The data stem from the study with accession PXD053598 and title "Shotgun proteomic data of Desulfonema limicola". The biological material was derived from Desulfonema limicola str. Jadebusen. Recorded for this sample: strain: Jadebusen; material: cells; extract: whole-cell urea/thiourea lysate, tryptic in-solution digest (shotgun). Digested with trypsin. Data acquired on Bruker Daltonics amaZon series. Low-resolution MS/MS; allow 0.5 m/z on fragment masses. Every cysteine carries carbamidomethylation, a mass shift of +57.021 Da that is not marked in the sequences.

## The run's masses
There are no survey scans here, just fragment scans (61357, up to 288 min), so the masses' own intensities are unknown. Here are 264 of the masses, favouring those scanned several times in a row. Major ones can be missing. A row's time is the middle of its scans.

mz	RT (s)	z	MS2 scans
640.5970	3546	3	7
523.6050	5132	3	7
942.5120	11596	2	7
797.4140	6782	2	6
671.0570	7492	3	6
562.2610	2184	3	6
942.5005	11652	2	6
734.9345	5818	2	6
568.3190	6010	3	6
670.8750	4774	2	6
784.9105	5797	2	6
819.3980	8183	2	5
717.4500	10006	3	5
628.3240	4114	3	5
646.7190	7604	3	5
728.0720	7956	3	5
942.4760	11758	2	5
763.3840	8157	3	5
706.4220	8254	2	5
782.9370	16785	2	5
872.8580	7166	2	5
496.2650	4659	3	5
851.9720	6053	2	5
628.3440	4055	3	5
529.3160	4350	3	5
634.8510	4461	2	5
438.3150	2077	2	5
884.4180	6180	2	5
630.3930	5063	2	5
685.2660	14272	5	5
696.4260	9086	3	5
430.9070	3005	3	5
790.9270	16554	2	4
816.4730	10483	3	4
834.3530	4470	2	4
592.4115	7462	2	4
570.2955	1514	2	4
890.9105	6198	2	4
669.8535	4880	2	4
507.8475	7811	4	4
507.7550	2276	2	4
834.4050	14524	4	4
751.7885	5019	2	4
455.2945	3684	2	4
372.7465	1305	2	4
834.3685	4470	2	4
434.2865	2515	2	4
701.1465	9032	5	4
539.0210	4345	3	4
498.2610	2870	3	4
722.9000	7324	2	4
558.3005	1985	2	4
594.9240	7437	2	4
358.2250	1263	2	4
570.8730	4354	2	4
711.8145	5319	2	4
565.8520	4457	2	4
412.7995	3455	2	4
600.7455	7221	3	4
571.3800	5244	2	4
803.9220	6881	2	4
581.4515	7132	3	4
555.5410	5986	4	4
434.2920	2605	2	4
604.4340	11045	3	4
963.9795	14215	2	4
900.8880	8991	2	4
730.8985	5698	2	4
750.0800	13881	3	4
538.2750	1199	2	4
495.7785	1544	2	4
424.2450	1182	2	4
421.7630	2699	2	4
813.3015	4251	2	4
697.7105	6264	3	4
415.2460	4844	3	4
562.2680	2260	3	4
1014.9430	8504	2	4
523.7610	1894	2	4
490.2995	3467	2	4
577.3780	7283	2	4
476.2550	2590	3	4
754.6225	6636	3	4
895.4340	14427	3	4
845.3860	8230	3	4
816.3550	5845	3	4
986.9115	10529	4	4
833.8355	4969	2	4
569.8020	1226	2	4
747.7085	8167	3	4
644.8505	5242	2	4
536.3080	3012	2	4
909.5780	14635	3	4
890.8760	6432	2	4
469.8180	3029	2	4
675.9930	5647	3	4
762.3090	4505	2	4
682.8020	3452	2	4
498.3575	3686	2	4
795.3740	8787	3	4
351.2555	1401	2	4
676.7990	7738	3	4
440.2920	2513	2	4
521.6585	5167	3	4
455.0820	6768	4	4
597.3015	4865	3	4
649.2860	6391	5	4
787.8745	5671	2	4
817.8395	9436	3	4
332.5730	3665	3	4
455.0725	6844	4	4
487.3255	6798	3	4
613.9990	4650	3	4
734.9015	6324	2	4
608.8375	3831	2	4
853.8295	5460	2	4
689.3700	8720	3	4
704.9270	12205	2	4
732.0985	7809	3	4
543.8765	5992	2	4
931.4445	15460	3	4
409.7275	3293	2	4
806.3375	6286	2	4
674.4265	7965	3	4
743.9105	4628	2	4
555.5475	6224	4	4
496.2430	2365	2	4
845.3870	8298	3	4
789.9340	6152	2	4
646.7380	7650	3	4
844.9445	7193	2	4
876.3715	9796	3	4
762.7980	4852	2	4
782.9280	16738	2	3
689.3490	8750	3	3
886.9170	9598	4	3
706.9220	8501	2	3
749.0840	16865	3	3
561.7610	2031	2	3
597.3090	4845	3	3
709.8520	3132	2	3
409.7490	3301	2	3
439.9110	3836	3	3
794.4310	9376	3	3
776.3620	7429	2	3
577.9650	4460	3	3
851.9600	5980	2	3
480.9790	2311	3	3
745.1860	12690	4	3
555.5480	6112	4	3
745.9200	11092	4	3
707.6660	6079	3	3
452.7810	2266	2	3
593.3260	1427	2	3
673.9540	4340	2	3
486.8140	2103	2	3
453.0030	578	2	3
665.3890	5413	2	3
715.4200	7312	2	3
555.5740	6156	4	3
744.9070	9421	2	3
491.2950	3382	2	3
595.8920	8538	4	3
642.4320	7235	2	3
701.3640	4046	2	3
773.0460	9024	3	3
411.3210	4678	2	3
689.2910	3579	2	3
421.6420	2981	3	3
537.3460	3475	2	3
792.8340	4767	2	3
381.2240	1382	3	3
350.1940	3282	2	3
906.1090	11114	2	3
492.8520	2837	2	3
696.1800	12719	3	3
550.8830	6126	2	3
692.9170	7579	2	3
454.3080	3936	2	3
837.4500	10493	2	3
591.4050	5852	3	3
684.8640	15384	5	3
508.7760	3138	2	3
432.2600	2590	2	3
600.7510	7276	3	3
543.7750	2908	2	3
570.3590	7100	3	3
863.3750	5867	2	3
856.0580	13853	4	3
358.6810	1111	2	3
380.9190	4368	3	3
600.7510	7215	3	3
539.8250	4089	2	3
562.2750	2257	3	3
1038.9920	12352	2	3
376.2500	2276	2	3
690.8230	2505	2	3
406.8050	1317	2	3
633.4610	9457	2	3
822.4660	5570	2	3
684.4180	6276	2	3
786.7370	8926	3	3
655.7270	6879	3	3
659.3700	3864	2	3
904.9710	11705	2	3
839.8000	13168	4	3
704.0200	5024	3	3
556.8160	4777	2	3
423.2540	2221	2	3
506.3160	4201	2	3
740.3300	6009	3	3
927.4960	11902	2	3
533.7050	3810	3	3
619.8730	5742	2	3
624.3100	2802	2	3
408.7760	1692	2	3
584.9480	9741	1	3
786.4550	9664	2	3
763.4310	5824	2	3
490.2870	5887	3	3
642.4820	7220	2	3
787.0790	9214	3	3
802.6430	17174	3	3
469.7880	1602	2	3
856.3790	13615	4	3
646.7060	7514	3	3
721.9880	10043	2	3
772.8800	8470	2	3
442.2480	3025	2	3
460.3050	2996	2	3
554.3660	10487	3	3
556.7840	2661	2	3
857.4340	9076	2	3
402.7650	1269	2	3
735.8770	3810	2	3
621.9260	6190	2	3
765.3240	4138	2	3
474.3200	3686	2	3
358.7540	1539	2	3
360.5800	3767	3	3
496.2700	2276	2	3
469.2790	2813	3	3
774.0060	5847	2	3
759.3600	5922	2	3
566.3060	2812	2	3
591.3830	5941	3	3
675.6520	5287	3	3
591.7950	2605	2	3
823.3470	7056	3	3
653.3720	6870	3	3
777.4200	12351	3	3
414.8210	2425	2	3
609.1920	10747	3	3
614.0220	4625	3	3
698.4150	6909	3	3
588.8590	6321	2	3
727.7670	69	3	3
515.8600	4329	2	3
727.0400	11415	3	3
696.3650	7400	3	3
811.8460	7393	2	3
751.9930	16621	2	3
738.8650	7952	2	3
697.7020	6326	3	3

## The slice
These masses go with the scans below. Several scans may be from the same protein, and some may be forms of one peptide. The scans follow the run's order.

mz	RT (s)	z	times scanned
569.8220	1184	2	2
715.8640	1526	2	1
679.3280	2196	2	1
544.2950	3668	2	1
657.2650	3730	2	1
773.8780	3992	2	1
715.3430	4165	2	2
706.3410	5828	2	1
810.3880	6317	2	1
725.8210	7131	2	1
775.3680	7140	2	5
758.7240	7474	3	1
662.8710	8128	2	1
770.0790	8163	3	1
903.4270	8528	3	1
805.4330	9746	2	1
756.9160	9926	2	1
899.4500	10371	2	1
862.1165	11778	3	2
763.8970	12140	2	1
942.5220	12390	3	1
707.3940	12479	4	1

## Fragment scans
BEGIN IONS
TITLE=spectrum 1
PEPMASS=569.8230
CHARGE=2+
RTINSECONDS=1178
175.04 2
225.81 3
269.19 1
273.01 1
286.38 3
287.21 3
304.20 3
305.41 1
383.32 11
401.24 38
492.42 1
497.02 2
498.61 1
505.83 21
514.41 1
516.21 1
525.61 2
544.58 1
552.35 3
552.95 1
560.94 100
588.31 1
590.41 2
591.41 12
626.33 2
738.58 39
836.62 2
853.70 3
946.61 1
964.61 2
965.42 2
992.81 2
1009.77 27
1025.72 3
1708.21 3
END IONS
Top candidate: ERDPKPIQR
Conf.: high
Source protein: Pterin-binding domain-containing protein (dnl_32590, A0A975B947)
Fragment matches: 269.19 -> b(2)-NH3 | 383.32 -> b(3)-H2O | 401.24 -> b(3) | 560.94 -> parent-H2O++ | 626.33 -> b(5) | 738.58 -> y(6) | 853.70 -> y(7) | 946.61 -> b(8)-H2O | 964.61 -> b(8) | 1009.77 -> y(8)

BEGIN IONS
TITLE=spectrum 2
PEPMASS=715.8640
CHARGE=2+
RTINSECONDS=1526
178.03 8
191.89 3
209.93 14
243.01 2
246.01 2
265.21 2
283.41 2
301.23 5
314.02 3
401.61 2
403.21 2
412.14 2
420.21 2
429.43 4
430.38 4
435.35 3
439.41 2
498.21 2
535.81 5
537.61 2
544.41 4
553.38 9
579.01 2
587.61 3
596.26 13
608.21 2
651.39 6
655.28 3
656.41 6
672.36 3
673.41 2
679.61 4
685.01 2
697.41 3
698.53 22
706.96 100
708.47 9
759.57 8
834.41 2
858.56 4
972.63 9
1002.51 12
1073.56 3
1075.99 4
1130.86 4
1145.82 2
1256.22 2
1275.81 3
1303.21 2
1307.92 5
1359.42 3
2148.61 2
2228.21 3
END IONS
Top candidate: EEVTNVSQDKPGK
Conf.: high
Source protein: Pre-peptidase C-terminal domain-containing protein (dnl_40510, A0A975GHN1)
Fragment matches: 283.41 -> y(3)-H2O | 301.23 -> y(3) | 429.43 -> y(4) | 537.61 -> y(10)++ | 544.41 -> y(5) | 651.39 -> y(12)++ | 706.96 -> parent-H2O++ | 759.57 -> y(7) | 858.56 -> y(8) | 972.63 -> y(9) | 1002.51 -> b(9) | 1073.56 -> y(10)

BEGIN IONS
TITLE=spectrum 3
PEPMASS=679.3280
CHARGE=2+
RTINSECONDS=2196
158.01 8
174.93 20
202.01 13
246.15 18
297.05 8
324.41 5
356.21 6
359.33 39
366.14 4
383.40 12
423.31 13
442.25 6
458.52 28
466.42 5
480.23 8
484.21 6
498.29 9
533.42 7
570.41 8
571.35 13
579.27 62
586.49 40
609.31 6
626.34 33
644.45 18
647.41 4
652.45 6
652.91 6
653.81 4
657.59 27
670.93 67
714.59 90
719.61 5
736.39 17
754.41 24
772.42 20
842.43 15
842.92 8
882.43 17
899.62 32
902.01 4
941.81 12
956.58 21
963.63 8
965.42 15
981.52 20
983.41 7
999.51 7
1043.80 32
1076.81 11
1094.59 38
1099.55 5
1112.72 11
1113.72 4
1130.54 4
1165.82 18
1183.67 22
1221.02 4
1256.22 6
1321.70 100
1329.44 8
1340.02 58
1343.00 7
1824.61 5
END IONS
Top candidate: EANSGGQGAQVLAR
Conf.: high
Source protein: Tungsten-containing aldehyde:ferredoxin oxidoreductase (aor1, A0A975BA10)
Fragment matches: 246.15 -> y(2) | 297.05 -> b(3)-H2O | 359.33 -> y(3) | 442.25 -> b(5)-NH3 | 458.52 -> y(4) | 498.29 -> b(6)-H2O | 570.41 -> y(12)-H2O++ | 579.27 -> y(12)++ | 586.49 -> y(5) | 626.34 -> b(7)-H2O | 644.45 -> b(7) | 657.59 -> y(6) | 714.59 -> y(7) | 754.41 -> b(9)-H2O | 772.42 -> b(9) | 842.43 -> y(8) | 882.43 -> b(10)-H2O | 899.62 -> y(9) | 956.58 -> y(10) | 981.52 -> b(11)-H2O | 999.51 -> b(11) | 1043.80 -> y(11) | 1094.59 -> b(12)-H2O | 1112.72 -> b(12) | 1113.72 -> b(12) iso1 | 1165.82 -> b(13)-H2O | 1183.67 -> b(13)

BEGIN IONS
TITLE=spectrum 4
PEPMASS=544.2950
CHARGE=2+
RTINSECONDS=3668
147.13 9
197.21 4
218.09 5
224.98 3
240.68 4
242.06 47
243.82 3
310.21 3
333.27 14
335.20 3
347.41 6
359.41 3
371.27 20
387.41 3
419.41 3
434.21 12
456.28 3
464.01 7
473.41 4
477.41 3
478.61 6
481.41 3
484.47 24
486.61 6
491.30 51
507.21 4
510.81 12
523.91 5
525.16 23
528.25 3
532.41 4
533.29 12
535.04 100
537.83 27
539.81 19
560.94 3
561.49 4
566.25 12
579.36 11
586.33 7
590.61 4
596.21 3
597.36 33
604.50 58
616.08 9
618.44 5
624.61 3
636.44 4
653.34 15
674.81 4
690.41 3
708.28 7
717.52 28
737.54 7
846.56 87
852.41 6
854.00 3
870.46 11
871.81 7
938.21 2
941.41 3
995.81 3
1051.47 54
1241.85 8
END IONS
Top candidate: LQEILGTDAK
Conf.: high
Source protein: Bifunctional purine biosynthesis protein PurH domain-containing protein (dnl_28010, A0A975B8A4)
Fragment matches: 147.13 -> y(1) | 218.09 -> y(2) | 242.06 -> b(2) | 333.27 -> y(3) | 359.41 -> y(7)++ | 371.27 -> b(3) | 434.21 -> y(4) | 456.28 -> a(4) | 473.41 -> y(5)-H2O | 484.47 -> b(4) | 491.30 -> y(5) | 535.04 -> parent-H2O++ | 579.36 -> b(5)-H2O | 586.33 -> y(6)-H2O | 597.36 -> b(5) | 604.50 -> y(6) | 636.44 -> b(6)-H2O | 717.52 -> y(7) | 737.54 -> b(7)-H2O | 846.56 -> y(8) | 852.41 -> b(8)-H2O | 870.46 -> b(8) | 941.41 -> b(9)

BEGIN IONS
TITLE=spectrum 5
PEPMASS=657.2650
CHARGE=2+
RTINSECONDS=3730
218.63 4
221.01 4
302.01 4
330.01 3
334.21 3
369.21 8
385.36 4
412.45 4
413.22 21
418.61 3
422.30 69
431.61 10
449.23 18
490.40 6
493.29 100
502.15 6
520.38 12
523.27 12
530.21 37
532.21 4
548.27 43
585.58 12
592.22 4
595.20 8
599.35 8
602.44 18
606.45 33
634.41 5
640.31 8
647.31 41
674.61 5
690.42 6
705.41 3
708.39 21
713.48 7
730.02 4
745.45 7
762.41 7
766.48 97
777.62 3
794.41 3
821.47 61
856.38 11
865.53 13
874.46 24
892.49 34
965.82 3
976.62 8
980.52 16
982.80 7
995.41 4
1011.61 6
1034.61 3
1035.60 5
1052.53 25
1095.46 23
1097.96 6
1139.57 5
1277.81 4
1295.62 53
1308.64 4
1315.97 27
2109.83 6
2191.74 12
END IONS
Top candidate: SMDDVCIACSR
Conf.: high
Source protein: CGGC domain-containing protein (dnl_16150, A0A975B5U0)
Fragment matches: 334.21 -> b(3) | 422.30 -> y(3) | 449.23 -> b(4) | 493.29 -> y(4) | 520.38 -> a(5) | 530.21 -> b(5)-H2O | 548.27 -> b(5) | 606.45 -> y(5) | 690.42 -> b(6)-H2O | 708.39 -> b(6) | 766.48 -> y(6) | 821.47 -> b(7) | 865.53 -> y(7) | 874.46 -> b(8)-H2O | 892.49 -> b(8) | 980.52 -> y(8) | 1034.61 -> b(9)-H2O | 1052.53 -> b(9) | 1095.46 -> y(9) | 1139.57 -> b(10)

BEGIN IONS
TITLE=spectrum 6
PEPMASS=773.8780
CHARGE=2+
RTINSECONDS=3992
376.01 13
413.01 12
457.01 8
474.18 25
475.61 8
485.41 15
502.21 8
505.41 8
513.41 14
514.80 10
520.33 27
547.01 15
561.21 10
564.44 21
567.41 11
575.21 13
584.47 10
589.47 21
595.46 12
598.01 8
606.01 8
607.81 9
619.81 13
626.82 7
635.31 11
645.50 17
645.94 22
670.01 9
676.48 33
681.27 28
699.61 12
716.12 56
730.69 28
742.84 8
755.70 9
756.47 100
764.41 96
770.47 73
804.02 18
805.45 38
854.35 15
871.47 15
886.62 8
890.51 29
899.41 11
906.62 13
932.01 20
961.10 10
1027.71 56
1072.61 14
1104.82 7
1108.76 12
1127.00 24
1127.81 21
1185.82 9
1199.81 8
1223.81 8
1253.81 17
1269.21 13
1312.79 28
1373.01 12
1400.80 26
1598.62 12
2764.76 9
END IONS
Top candidate: DAAYVHITSNNTIK
Conf.: high
Source protein: Phosphoserine aminotransferase (serC, A0A975BB75)
Fragment matches: 502.21 -> b(5)-H2O | 505.41 -> y(9)-H2O++ | 520.33 -> b(5) | 589.47 -> y(5) | 645.50 -> y(11)++ | 676.48 -> y(6) | 681.27 -> y(12)++ | 764.41 -> parent-H2O++ | 770.47 -> b(7) | 871.47 -> b(8) | 890.51 -> y(8) | 1027.71 -> y(9) | 1072.61 -> b(10) | 1108.76 -> y(10)-H2O | 1400.80 -> b(13)

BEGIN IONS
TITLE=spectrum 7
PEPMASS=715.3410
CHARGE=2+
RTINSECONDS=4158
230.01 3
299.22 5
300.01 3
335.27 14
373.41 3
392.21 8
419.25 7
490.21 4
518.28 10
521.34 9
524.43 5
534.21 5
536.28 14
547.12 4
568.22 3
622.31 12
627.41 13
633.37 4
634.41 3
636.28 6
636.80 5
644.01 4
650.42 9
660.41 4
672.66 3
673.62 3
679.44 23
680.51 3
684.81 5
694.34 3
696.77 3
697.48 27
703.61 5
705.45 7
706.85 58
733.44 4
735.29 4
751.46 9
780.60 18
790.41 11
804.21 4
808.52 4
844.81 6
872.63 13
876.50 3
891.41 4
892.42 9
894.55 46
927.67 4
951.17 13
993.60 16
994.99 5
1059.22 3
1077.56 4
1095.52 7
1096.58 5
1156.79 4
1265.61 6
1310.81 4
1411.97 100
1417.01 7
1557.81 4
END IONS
Top candidate: SADYVNTGTWSTK
Conf.: high
Source protein: Phosphoserine aminotransferase (serC, A0A975BB75)
Fragment matches: 335.27 -> y(3) | 419.25 -> b(4)-H2O | 518.28 -> b(5)-H2O | 521.34 -> y(4) | 536.28 -> b(5) | 622.31 -> y(5) | 627.41 -> y(11)-H2O++ | 633.37 -> b(6)-NH3 | 650.42 -> b(6) | 679.44 -> y(6) | 680.51 -> y(6) iso1 | 733.44 -> b(7)-H2O | 751.46 -> b(7) | 780.60 -> y(7) | 790.41 -> b(8)-H2O | 808.52 -> b(8) | 876.50 -> y(8)-H2O | 891.41 -> b(9)-H2O | 892.42 -> b(9)-NH3 | 894.55 -> y(8) | 993.60 -> y(9) | 1077.56 -> b(10)-H2O | 1095.52 -> b(10) | 1096.58 -> b(10) iso1 | 1156.79 -> y(10) | 1265.61 -> b(12)-H2O

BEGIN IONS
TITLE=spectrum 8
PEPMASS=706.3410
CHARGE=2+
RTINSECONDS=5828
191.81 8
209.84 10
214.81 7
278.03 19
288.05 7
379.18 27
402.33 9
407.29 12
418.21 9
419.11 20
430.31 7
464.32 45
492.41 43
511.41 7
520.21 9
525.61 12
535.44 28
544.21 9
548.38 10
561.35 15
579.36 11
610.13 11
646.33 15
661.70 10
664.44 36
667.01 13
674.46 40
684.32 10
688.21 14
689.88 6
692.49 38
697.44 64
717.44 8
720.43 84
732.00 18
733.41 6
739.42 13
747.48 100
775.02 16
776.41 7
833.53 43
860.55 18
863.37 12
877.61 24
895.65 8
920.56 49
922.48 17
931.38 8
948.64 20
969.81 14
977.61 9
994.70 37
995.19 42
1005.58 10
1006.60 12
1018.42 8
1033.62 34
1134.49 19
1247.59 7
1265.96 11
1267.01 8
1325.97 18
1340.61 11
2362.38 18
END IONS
Top candidate: ACFISIGQAGEMK
Conf.: high
Source protein: Tungsten-containing aldehyde:ferredoxin oxidoreductase (aor1, A0A975BA10)
Fragment matches: 278.03 -> y(2) | 379.18 -> b(3) | 407.29 -> y(3) | 464.32 -> y(4) | 492.41 -> b(4) | 535.44 -> y(5) | 561.35 -> b(5)-H2O | 579.36 -> b(5) | 646.33 -> y(6)-NH3 | 674.46 -> b(6)-H2O | 692.49 -> b(6) | 697.44 -> parent-H2O++ | 720.43 -> y(7) | 833.53 -> y(8) | 860.55 -> b(8)-NH3 | 877.61 -> b(8) | 920.56 -> y(9) | 931.38 -> b(9)-NH3 | 948.64 -> b(9) | 977.61 -> a(10) | 1005.58 -> b(10) | 1033.62 -> y(10) | 1134.49 -> b(11) | 1247.59 -> b(12)-H2O | 1340.61 -> y(12)

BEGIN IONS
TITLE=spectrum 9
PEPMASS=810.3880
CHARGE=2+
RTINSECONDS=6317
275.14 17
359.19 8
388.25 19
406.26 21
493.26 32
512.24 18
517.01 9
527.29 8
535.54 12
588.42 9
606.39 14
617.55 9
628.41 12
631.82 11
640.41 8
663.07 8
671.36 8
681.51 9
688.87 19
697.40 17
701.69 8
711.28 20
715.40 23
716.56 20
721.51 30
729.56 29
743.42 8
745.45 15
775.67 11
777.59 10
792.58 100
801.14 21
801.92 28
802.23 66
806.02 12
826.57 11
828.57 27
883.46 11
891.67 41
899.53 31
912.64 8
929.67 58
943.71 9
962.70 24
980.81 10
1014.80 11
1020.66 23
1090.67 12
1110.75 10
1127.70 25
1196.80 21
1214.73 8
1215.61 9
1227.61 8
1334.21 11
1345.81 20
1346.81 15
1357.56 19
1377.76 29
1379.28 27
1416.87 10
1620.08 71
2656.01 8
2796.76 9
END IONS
Top candidate: ISEEAQAVADLSMAGK
Conf.: high
Source protein: Pre-peptidase C-terminal domain-containing protein (dnl_40510, A0A975GHN1)
Fragment matches: 275.14 -> y(3) | 388.25 -> y(4)-H2O | 406.26 -> y(4) | 493.26 -> y(5) | 512.24 -> b(5)-H2O | 588.42 -> y(6)-H2O | 606.39 -> y(6) | 640.41 -> b(6)-H2O | 701.69 -> y(14)-H2O++ or a(7) | 721.51 -> y(7) | 729.56 -> b(7) | 792.58 -> y(8) | 828.57 -> b(8) | 891.67 -> y(9) | 899.53 -> b(9) | 962.70 -> y(10) | 1014.80 -> b(10) | 1090.67 -> y(11) | 1110.75 -> b(11)-NH3 | 1127.70 -> b(11) | 1196.80 -> b(12)-H2O | 1214.73 -> b(12) | 1345.81 -> b(13) | 1346.81 -> b(13) iso1 | 1416.87 -> b(14)

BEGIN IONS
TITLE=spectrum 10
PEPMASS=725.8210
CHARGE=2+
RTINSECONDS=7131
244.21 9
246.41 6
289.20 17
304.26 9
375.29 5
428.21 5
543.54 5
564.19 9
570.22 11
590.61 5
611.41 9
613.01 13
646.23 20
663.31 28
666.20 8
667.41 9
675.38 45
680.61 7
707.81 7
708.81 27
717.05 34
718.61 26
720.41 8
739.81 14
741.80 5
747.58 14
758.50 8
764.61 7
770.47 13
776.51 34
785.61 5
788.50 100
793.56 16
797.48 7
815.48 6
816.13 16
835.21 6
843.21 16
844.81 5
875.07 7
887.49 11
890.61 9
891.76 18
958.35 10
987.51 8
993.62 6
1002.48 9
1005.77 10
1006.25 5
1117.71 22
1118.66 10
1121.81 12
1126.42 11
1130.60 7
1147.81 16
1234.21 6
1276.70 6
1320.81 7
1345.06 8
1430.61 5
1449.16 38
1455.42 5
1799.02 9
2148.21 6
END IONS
Top candidate: WFDDVINDAAER
Conf.: high
Source protein: Phosphoserine aminotransferase (serC, A0A975BB75)
Fragment matches: 304.26 -> y(2) | 375.29 -> y(3) | 428.21 -> y(4)-H2O | 543.54 -> y(5)-H2O | 564.19 -> b(4) | 663.31 -> b(5) | 675.38 -> y(6) | 717.05 -> parent-H2O++ | 758.50 -> b(6)-H2O | 770.47 -> y(7)-H2O | 776.51 -> b(6) | 788.50 -> y(7) | 887.49 -> y(8) | 890.61 -> b(7) | 987.51 -> b(8)-H2O | 1002.48 -> y(9) | 1005.77 -> b(8) | 1117.71 -> y(10) | 1118.66 -> y(10) iso1 | 1130.60 -> b(10)-NH3 | 1147.81 -> b(10) | 1276.70 -> b(11)

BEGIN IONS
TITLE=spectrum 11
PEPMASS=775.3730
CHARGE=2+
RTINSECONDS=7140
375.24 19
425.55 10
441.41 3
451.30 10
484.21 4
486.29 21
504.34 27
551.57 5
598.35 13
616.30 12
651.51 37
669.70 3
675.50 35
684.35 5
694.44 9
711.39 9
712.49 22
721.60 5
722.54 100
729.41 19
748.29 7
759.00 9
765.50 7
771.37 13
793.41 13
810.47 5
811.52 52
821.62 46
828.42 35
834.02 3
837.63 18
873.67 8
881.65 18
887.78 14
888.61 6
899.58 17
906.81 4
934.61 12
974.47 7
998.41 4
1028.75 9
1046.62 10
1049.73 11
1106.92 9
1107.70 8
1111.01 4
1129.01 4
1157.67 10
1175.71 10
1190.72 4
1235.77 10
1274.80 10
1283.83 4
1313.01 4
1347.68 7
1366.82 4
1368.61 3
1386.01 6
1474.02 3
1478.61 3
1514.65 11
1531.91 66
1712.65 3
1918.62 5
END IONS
Top candidate: SLNEGDLVAFEVEK
Conf.: high
Source protein: Major cold shock protein (cspA2, A0A975GGD3)
Fragment matches: 375.24 -> y(3) | 484.21 -> b(5)-NH3 | 486.29 -> y(4)-H2O | 504.34 -> y(4) | 598.35 -> b(6)-H2O | 616.30 -> b(6) | 651.51 -> y(5) | 675.50 -> y(12)++ | 711.39 -> b(7)-H2O | 712.49 -> b(7)-NH3 | 722.54 -> y(6) | 729.41 -> b(7) | 810.47 -> b(8)-H2O | 811.52 -> b(8)-NH3 | 821.62 -> y(7) | 828.42 -> b(8) | 881.65 -> b(9)-H2O | 899.58 -> b(9) | 934.61 -> y(8) | 1028.75 -> b(10)-H2O | 1046.62 -> b(10) | 1049.73 -> y(9) | 1106.92 -> y(10) | 1157.67 -> b(11)-H2O | 1175.71 -> b(11) | 1235.77 -> y(11) | 1274.80 -> b(12)

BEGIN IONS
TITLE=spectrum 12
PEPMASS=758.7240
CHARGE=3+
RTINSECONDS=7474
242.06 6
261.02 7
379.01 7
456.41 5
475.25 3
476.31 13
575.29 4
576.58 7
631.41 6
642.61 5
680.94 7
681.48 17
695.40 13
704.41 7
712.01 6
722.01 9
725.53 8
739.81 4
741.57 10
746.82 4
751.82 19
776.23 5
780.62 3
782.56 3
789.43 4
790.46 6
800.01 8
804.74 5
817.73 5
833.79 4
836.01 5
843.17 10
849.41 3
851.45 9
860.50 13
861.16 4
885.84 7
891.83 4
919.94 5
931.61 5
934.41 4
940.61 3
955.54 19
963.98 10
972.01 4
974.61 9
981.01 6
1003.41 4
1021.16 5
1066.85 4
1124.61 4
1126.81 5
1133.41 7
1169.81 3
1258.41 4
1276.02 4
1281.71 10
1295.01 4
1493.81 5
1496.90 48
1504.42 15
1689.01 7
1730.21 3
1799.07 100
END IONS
Top candidate: YAIQPGVHQPGIQCGLFFNK
Conf.: high
Source protein: TRAP transporter solute receptor domain-containing protein, DctP-like (dnl_44890, A0A975GI36)
Fragment matches: 476.31 -> b(4) | 631.41 -> b(12)++ | 680.94 -> y(18)+++ | 695.40 -> b(13)++ | 725.53 -> y(6) | 843.17 -> y(15)-NH3++ | 849.41 -> b(8)-NH3 | 851.45 -> y(15)++ or b(16)-H2O++ | 860.50 -> b(16)++ | 963.98 -> y(17)++ | 1126.81 -> y(9) | 1799.07 -> y(16)

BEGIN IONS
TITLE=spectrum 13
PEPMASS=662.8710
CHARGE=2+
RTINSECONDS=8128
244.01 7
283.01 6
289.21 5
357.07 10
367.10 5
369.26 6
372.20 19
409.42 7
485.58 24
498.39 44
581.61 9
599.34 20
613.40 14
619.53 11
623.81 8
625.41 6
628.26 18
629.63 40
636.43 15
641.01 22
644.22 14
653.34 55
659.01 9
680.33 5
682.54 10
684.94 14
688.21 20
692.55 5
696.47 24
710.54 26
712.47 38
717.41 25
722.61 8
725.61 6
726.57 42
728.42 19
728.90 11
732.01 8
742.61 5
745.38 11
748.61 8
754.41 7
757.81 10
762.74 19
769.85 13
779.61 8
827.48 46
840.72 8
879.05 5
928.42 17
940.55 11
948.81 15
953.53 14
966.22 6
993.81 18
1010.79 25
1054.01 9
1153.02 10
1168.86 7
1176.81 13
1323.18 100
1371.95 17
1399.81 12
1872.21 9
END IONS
Top candidate: GVDLIDINLGPAK
Conf.: high
Source protein: Pterin-binding domain-containing protein (dnl_32590, A0A975B947)
Fragment matches: 244.01 -> a(3) | 357.07 -> y(7)++ | 367.10 -> b(4)-H2O | 372.20 -> y(4) | 485.58 -> y(5) | 498.39 -> b(5) | 599.34 -> y(6) | 613.40 -> b(6) | 625.41 -> y(12)-H2O++ | 712.47 -> y(7) | 726.57 -> b(7) | 827.48 -> y(8) | 840.72 -> b(8) | 940.55 -> y(9) | 953.53 -> b(9) | 1010.79 -> b(10) | 1168.86 -> y(11)

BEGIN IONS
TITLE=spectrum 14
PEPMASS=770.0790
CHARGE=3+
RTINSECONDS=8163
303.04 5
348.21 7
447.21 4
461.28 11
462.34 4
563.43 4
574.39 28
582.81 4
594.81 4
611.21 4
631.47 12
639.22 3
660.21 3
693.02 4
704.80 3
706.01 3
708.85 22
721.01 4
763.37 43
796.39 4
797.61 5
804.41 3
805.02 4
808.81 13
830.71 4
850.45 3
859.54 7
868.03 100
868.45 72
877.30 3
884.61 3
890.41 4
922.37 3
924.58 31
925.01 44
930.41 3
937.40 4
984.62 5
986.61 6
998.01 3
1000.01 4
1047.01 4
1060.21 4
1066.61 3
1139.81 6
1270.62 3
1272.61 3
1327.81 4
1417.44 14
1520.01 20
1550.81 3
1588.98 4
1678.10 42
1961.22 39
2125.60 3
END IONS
Top candidate: ALYIIGENPLVSDPDLNHAEK
Conf.: fairly high
Source protein: nitrate reductase (cytochrome) (dnl_05780, A0A975GEL5)
Fragment matches: 348.21 -> b(3) | 461.28 -> b(4) | 563.43 -> y(10)++ | 574.39 -> b(5) | 631.47 -> b(6) | 708.85 -> y(19)+++ or y(13)-H2O++ | 868.03 -> y(16)++ | 924.58 -> y(17)++ | 1066.61 -> b(10)-H2O | 1270.62 -> b(12) | 1678.10 -> y(15) | 1961.22 -> y(18)

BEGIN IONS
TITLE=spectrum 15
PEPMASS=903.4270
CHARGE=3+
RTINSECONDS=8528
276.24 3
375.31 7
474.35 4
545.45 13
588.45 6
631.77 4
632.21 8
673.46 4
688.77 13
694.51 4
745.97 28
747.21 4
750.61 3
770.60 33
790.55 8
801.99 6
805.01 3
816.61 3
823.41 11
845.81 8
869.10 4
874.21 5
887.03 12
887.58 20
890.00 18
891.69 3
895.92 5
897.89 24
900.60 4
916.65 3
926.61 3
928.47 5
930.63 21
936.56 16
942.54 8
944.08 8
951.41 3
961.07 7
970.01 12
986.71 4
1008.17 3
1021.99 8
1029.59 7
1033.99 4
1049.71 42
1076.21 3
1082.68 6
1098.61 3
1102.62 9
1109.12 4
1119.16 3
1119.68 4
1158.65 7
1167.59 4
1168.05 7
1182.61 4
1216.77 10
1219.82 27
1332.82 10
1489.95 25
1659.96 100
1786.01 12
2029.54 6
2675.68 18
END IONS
Top candidate: YKDTDAELIGILNCGDCPGAAVVTR
Conf.: high
Source protein: CGGC domain-containing protein (dnl_16150, A0A975B5U0)
Fragment matches: 276.24 -> y(2) | 375.31 -> y(3) | 474.35 -> y(4) | 545.45 -> y(5) | 632.21 -> y(12)++ | 673.46 -> y(7) | 688.77 -> y(13)++ | 694.51 -> b(6) | 770.60 -> y(8) | 801.99 -> y(15)++ | 823.41 -> b(7) | 887.03 -> y(17)++ | 890.00 -> b(16)++ | 897.89 -> parent-H2O+++ | 930.63 -> y(9) | 936.56 -> b(8) | 961.07 -> b(17)-H2O++ | 970.01 -> b(17)++ | 1008.17 -> y(19)++ | 1049.71 -> b(9) | 1082.68 -> b(20)++ | 1102.62 -> y(11) | 1109.12 -> b(21)-H2O++ | 1158.65 -> b(22)-H2O++ | 1167.59 -> b(22)++ | 1219.82 -> b(11) | 1332.82 -> b(12) | 1489.95 -> y(14) | 1659.96 -> y(16)

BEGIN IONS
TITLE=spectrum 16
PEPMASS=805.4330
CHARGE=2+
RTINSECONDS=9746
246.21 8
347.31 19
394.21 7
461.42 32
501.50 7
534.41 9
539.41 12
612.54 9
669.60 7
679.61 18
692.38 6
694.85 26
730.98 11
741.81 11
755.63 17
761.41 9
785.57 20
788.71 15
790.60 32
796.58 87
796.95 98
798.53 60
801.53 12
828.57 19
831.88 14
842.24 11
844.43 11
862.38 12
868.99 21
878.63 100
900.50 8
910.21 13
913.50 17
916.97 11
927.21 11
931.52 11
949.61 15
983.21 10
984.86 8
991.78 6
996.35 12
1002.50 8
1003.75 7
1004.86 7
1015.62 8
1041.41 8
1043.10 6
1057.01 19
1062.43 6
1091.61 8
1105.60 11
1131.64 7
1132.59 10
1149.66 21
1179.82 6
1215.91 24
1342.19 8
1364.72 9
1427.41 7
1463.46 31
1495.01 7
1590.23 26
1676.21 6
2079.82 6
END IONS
Top candidate: TIADFLAAQAFNTVK
Conf.: high
Source protein: Bifunctional purine biosynthesis protein PurH domain-containing protein (dnl_28010, A0A975B8A4)
Fragment matches: 246.21 -> y(2) | 347.31 -> y(3) | 461.42 -> y(4) | 679.61 -> y(6) | 785.57 -> b(8)-H2O | 796.58 -> parent-H2O++ | 878.63 -> y(8) | 913.50 -> b(9)-H2O | 931.52 -> b(9) | 949.61 -> y(9) | 1002.50 -> b(10) | 1131.64 -> b(11)-H2O | 1132.59 -> b(11)-NH3 | 1149.66 -> b(11) | 1364.72 -> b(13)

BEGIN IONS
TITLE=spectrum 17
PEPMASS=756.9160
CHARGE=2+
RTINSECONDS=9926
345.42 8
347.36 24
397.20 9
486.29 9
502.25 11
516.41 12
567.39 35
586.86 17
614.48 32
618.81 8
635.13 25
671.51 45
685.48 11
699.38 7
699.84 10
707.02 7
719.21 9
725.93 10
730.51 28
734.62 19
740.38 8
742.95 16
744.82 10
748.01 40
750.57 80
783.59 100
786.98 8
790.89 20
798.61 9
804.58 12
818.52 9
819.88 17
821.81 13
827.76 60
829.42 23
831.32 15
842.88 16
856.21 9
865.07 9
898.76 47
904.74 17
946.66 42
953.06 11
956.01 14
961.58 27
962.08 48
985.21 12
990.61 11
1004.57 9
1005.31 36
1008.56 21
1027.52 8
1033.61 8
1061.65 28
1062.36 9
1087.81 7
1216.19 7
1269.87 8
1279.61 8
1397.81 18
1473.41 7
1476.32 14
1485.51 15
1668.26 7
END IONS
Top candidate: GPLEGLYPSIEIQP
Conf.: medium
Source protein: Acyltransferase (dnl_04170, A0A975B3N5), if the peptide is right
Fragment matches: 397.20 -> b(4) | 486.29 -> y(4) | 567.39 -> b(6) | 730.51 -> b(7) | 748.01 -> parent-H2O++ | 783.59 -> y(7) | 827.76 -> b(8) | 946.66 -> y(8) | 1269.87 -> b(12) | 1397.81 -> b(13)

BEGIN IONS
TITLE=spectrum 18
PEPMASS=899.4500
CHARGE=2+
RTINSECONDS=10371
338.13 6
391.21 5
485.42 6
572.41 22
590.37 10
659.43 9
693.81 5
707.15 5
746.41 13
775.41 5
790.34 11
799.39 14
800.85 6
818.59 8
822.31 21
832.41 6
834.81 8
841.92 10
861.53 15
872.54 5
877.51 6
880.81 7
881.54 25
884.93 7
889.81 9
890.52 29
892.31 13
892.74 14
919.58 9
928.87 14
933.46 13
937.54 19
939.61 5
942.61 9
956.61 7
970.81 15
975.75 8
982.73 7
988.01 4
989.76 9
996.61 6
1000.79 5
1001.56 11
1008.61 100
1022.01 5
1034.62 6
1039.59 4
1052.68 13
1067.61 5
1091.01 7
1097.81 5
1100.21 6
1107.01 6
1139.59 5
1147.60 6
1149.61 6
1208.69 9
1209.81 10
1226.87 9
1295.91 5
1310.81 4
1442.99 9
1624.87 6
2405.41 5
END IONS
Top candidate: AELLYSLFDSSSFYR
Conf.: high
Source protein: Phosphoserine aminotransferase (serC, A0A975BB75)
Fragment matches: 485.42 -> y(3) | 572.41 -> y(4) or b(5)-H2O | 590.37 -> b(5) | 659.43 -> y(5) or b(6)-H2O | 746.41 -> y(6) | 799.39 -> y(13)++ | 861.53 -> y(7) | 890.52 -> parent-H2O++ | 919.58 -> b(8)-H2O | 937.54 -> b(8) | 1008.61 -> y(8) | 1034.62 -> b(9)-H2O | 1052.68 -> b(9) | 1139.59 -> b(10) | 1208.69 -> y(10) | 1226.87 -> b(11)

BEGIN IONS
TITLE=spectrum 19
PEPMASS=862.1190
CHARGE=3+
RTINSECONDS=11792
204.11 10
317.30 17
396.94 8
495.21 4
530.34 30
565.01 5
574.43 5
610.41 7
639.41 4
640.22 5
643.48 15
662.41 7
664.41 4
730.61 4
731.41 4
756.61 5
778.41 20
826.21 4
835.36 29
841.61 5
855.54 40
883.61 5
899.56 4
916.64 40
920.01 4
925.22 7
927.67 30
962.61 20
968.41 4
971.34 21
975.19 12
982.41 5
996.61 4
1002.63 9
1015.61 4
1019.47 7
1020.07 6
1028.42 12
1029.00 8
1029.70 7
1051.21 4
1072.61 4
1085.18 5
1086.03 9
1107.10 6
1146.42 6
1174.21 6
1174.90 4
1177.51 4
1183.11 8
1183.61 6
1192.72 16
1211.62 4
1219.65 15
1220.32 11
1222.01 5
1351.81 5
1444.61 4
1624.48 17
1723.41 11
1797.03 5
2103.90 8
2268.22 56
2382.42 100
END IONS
Top candidate: DVLRPLGENEFWVIGESLNVIGK
Conf.: high
Source protein: Pterin-binding domain-containing protein (dnl_32590, A0A975B947)
Fragment matches: 204.11 -> y(2) | 317.30 -> y(3) | 530.34 -> y(5) | 565.01 -> y(11)++ | 643.48 -> y(6) | 730.61 -> y(7) | 731.41 -> y(13)++ | 778.41 -> b(13)++ | 826.21 -> b(14)-H2O++ | 835.36 -> b(14)++ | 841.61 -> y(8)-H2O | 899.56 -> y(9)-NH3 | 916.64 -> y(9) | 962.61 -> b(17)-H2O++ | 971.34 -> b(17)++ | 1002.63 -> y(18)++ | 1028.42 -> b(18)++ | 1029.70 -> y(10) | 1051.21 -> y(19)++ | 1085.18 -> b(19)++ | 1219.65 -> b(22)++ | 2268.22 -> b(20)

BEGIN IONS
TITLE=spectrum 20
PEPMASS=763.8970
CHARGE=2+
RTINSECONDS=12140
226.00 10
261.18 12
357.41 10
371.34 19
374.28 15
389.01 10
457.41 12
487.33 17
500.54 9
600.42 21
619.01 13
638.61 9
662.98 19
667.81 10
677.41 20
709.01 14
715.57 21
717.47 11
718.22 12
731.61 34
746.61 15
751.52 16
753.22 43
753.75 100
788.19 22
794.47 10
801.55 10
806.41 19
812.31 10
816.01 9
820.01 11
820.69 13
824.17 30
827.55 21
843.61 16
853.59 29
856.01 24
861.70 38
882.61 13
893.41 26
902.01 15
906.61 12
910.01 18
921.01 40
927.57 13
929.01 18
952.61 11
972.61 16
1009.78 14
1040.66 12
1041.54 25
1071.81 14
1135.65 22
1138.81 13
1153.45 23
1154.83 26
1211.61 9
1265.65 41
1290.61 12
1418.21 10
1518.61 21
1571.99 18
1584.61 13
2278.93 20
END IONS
Top candidate: DSWEFFDLLLNK
Conf.: high
Source protein: LL-diaminopimelate aminotransferase (dapL, A0A975GF42)
Fragment matches: 261.18 -> y(2) | 371.34 -> b(3)-H2O | 374.28 -> y(3) | 389.01 -> b(3) | 487.33 -> y(4) | 600.42 -> y(5) | 662.98 -> y(10)++ | 715.57 -> y(6) | 794.47 -> b(6)-H2O | 812.31 -> b(6) | 927.57 -> b(7) | 1009.78 -> y(8) | 1040.66 -> b(8) | 1135.65 -> b(9)-H2O | 1138.81 -> y(9) | 1153.45 -> b(9)

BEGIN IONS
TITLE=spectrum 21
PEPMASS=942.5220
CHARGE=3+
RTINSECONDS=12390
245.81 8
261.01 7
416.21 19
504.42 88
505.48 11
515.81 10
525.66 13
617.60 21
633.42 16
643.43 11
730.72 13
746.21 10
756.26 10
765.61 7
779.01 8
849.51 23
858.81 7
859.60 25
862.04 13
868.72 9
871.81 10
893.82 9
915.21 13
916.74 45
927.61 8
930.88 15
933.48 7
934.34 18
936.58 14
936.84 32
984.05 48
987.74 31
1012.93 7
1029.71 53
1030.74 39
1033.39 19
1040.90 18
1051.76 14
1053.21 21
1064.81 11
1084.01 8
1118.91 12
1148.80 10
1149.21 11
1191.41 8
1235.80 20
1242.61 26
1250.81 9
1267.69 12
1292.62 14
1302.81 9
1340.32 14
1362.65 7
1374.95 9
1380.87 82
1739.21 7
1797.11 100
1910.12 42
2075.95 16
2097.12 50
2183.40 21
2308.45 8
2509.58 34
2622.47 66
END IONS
Relative to scan 19, this peptide measures about 241.21 Da heavier. The peaks in common include that scan's y(6), y(7), y(9) and y(10). Shifted by that mass, divided by the ion's charge: that scan's b(18)++ to 1148.80 (b(20)++ here), b(20) to 2509.58 (b(22) here), b(22)++ to 1340.32 (b(24)++ here).
Top candidate: LKDVLRPLGENEFWVIGESLNVIGK
Conf.: high
Source protein: Pterin-binding domain-containing protein (dnl_32590, A0A975B947)
Fragment matches: 416.21 -> y(4) | 643.43 -> y(6) | 730.72 -> y(7) | 849.51 -> b(14)++ | 859.60 -> y(8) | 916.74 -> y(9) | 936.84 -> parent-H2O+++ | 984.05 -> b(17)++ | 1029.71 -> y(10) | 1030.74 -> y(10) iso1 | 1084.01 -> b(19)-NH3++ | 1148.80 -> b(20)++ | 1235.80 -> b(11) | 1292.62 -> y(23)++ | 1302.81 -> b(23)-H2O++ | 1340.32 -> b(24)++ | 1797.11 -> b(15) | 1910.12 -> b(16) | 2183.40 -> b(19) | 2509.58 -> b(22) | 2622.47 -> b(23)

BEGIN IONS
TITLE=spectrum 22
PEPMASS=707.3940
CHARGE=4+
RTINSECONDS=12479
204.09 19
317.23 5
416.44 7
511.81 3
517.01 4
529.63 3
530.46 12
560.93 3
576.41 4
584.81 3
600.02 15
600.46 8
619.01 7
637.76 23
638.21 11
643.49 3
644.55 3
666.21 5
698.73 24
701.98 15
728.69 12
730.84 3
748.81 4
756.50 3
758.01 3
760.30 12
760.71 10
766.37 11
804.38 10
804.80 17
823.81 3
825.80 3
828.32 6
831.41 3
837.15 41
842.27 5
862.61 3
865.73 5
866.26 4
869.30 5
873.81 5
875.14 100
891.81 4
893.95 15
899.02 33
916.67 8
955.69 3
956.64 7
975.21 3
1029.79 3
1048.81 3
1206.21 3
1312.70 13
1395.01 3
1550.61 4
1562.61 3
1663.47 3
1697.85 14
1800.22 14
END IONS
Top candidate: LKDVLRPLGENEFWVIGESLNVIGK as its M+1 isotope
Conf.: medium
Also possible: LKDVLRPLGEN[+0.9840]EFWVIGESLNVIGK (very low)
Either deamidation, or the instrument picked a heavier isotope.
Source protein: Pterin-binding domain-containing protein (dnl_32590, A0A975B947)
Fragment matches for the first candidate: 204.09 -> y(2) | 317.23 -> y(3) | 416.44 -> y(4) | 530.46 -> y(5) | 600.02 -> b(15)+++ | 637.76 -> b(16)+++ | 643.49 -> y(6) | 728.69 -> b(19)+++ | 756.50 -> b(13)++ | 760.30 -> b(20)-H2O+++ | 766.37 -> b(20)+++ | 804.38 -> b(21)+++ | 837.15 -> b(22)+++ | 875.14 -> b(23)+++ | 893.95 -> b(24)+++ | 899.02 -> b(15)++ | 916.67 -> y(9) | 955.69 -> b(16)++ | 975.21 -> b(17)-H2O++ | 1029.79 -> y(10) | 1048.81 -> b(18)++ | 1697.85 -> b(14)

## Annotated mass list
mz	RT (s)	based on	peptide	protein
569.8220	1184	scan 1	ERDPKPIQR	Pterin-binding domain-containing protein (A0A975B947)
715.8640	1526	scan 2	EEVTNVSQDKPGK	Pre-peptidase C-terminal domain-containing protein (A0A975GHN1)
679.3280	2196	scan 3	EANSGGQGAQVLAR	aor1
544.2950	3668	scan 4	LQEILGTDAK	Bifunctional purine biosynthesis protein PurH domain-containing protein (A0A975B8A4)
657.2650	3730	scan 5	SMDDVCIACSR	CGGC domain-containing protein (A0A975B5U0)
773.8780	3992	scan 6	DAAYVHITSNNTIK	serC
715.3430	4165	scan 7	SADYVNTGTWSTK	serC
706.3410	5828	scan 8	ACFISIGQAGEMK	aor1
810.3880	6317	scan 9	ISEEAQAVADLSMAGK	Pre-peptidase C-terminal domain-containing protein (A0A975GHN1)
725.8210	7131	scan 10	WFDDVINDAAER	serC
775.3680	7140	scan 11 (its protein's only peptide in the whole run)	SLNEGDLVAFEVEK	cspA2 (rests on one peptide)
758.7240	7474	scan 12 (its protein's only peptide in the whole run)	YAIQPGVHQPGIQCGLFFNK	TRAP transporter solute receptor domain-containing protein, DctP-like (A0A975GI36) (rests on one peptide)
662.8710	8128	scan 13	GVDLIDINLGPAK	Pterin-binding domain-containing protein (A0A975B947)
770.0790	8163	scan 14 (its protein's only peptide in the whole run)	ALYIIGENPLVSDPDLNHAEK	nitrate reductase (cytochrome) (A0A975GEL5) (rests on one peptide)
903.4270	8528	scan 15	YKDTDAELIGILNCGDCPGAAVVTR	CGGC domain-containing protein (A0A975B5U0)
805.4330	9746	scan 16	TIADFLAAQAFNTVK	Bifunctional purine biosynthesis protein PurH domain-containing protein (A0A975B8A4)
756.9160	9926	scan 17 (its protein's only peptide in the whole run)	GPLEGLYPSIEIQP (uncertain)	Acyltransferase (A0A975B3N5), if the peptide is right (rests on one peptide)
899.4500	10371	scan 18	AELLYSLFDSSSFYR	serC
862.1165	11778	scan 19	DVLRPLGENEFWVIGESLNVIGK	Pterin-binding domain-containing protein (A0A975B947)
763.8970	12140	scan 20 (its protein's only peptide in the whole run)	DSWEFFDLLLNK	dapL (rests on one peptide)
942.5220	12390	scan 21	LKDVLRPLGENEFWVIGESLNVIGK	Pterin-binding domain-containing protein (A0A975B947)
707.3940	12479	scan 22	LKDVLRPLGENEFWVIGESLNVIGK as its M+1 isotope (uncertain)	Pterin-binding domain-containing protein (A0A975B947)

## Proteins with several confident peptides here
- Scans 1, 13, 19, 21 and 22: 4 peptides of Pterin-binding domain-containing protein (dnl_32590, A0A975B947). These scans cover residues 4-28, 36-44 and 53-65 of its 308 residues.
- Scans 2 and 9: 2 peptides of Pre-peptidase C-terminal domain-containing protein (dnl_40510, A0A975GHN1). These scans cover residues 25-53 of its 234 residues.
- Scans 3 and 8: 2 peptides of Tungsten-containing aldehyde:ferredoxin oxidoreductase (aor1, A0A975BA10). These scans cover residues 87-100 and 155-167 of its 578 residues.
- Scans 4 and 16: 2 peptides of Bifunctional purine biosynthesis protein PurH domain-containing protein (dnl_28010, A0A975B8A4). These scans cover residues 54-63 and 206-220 of its 226 residues.
- Scans 5 and 15: 2 peptides of CGGC domain-containing protein (dnl_16150, A0A975B5U0). These scans cover residues 12-22 and 37-61 of its 121 residues.
- Scans 6, 7, 10 and 18: 4 peptides of Phosphoserine aminotransferase (serC, A0A975BB75). These scans cover residues 47-58, 95-107, 142-155 and 273-287 of its 362 residues.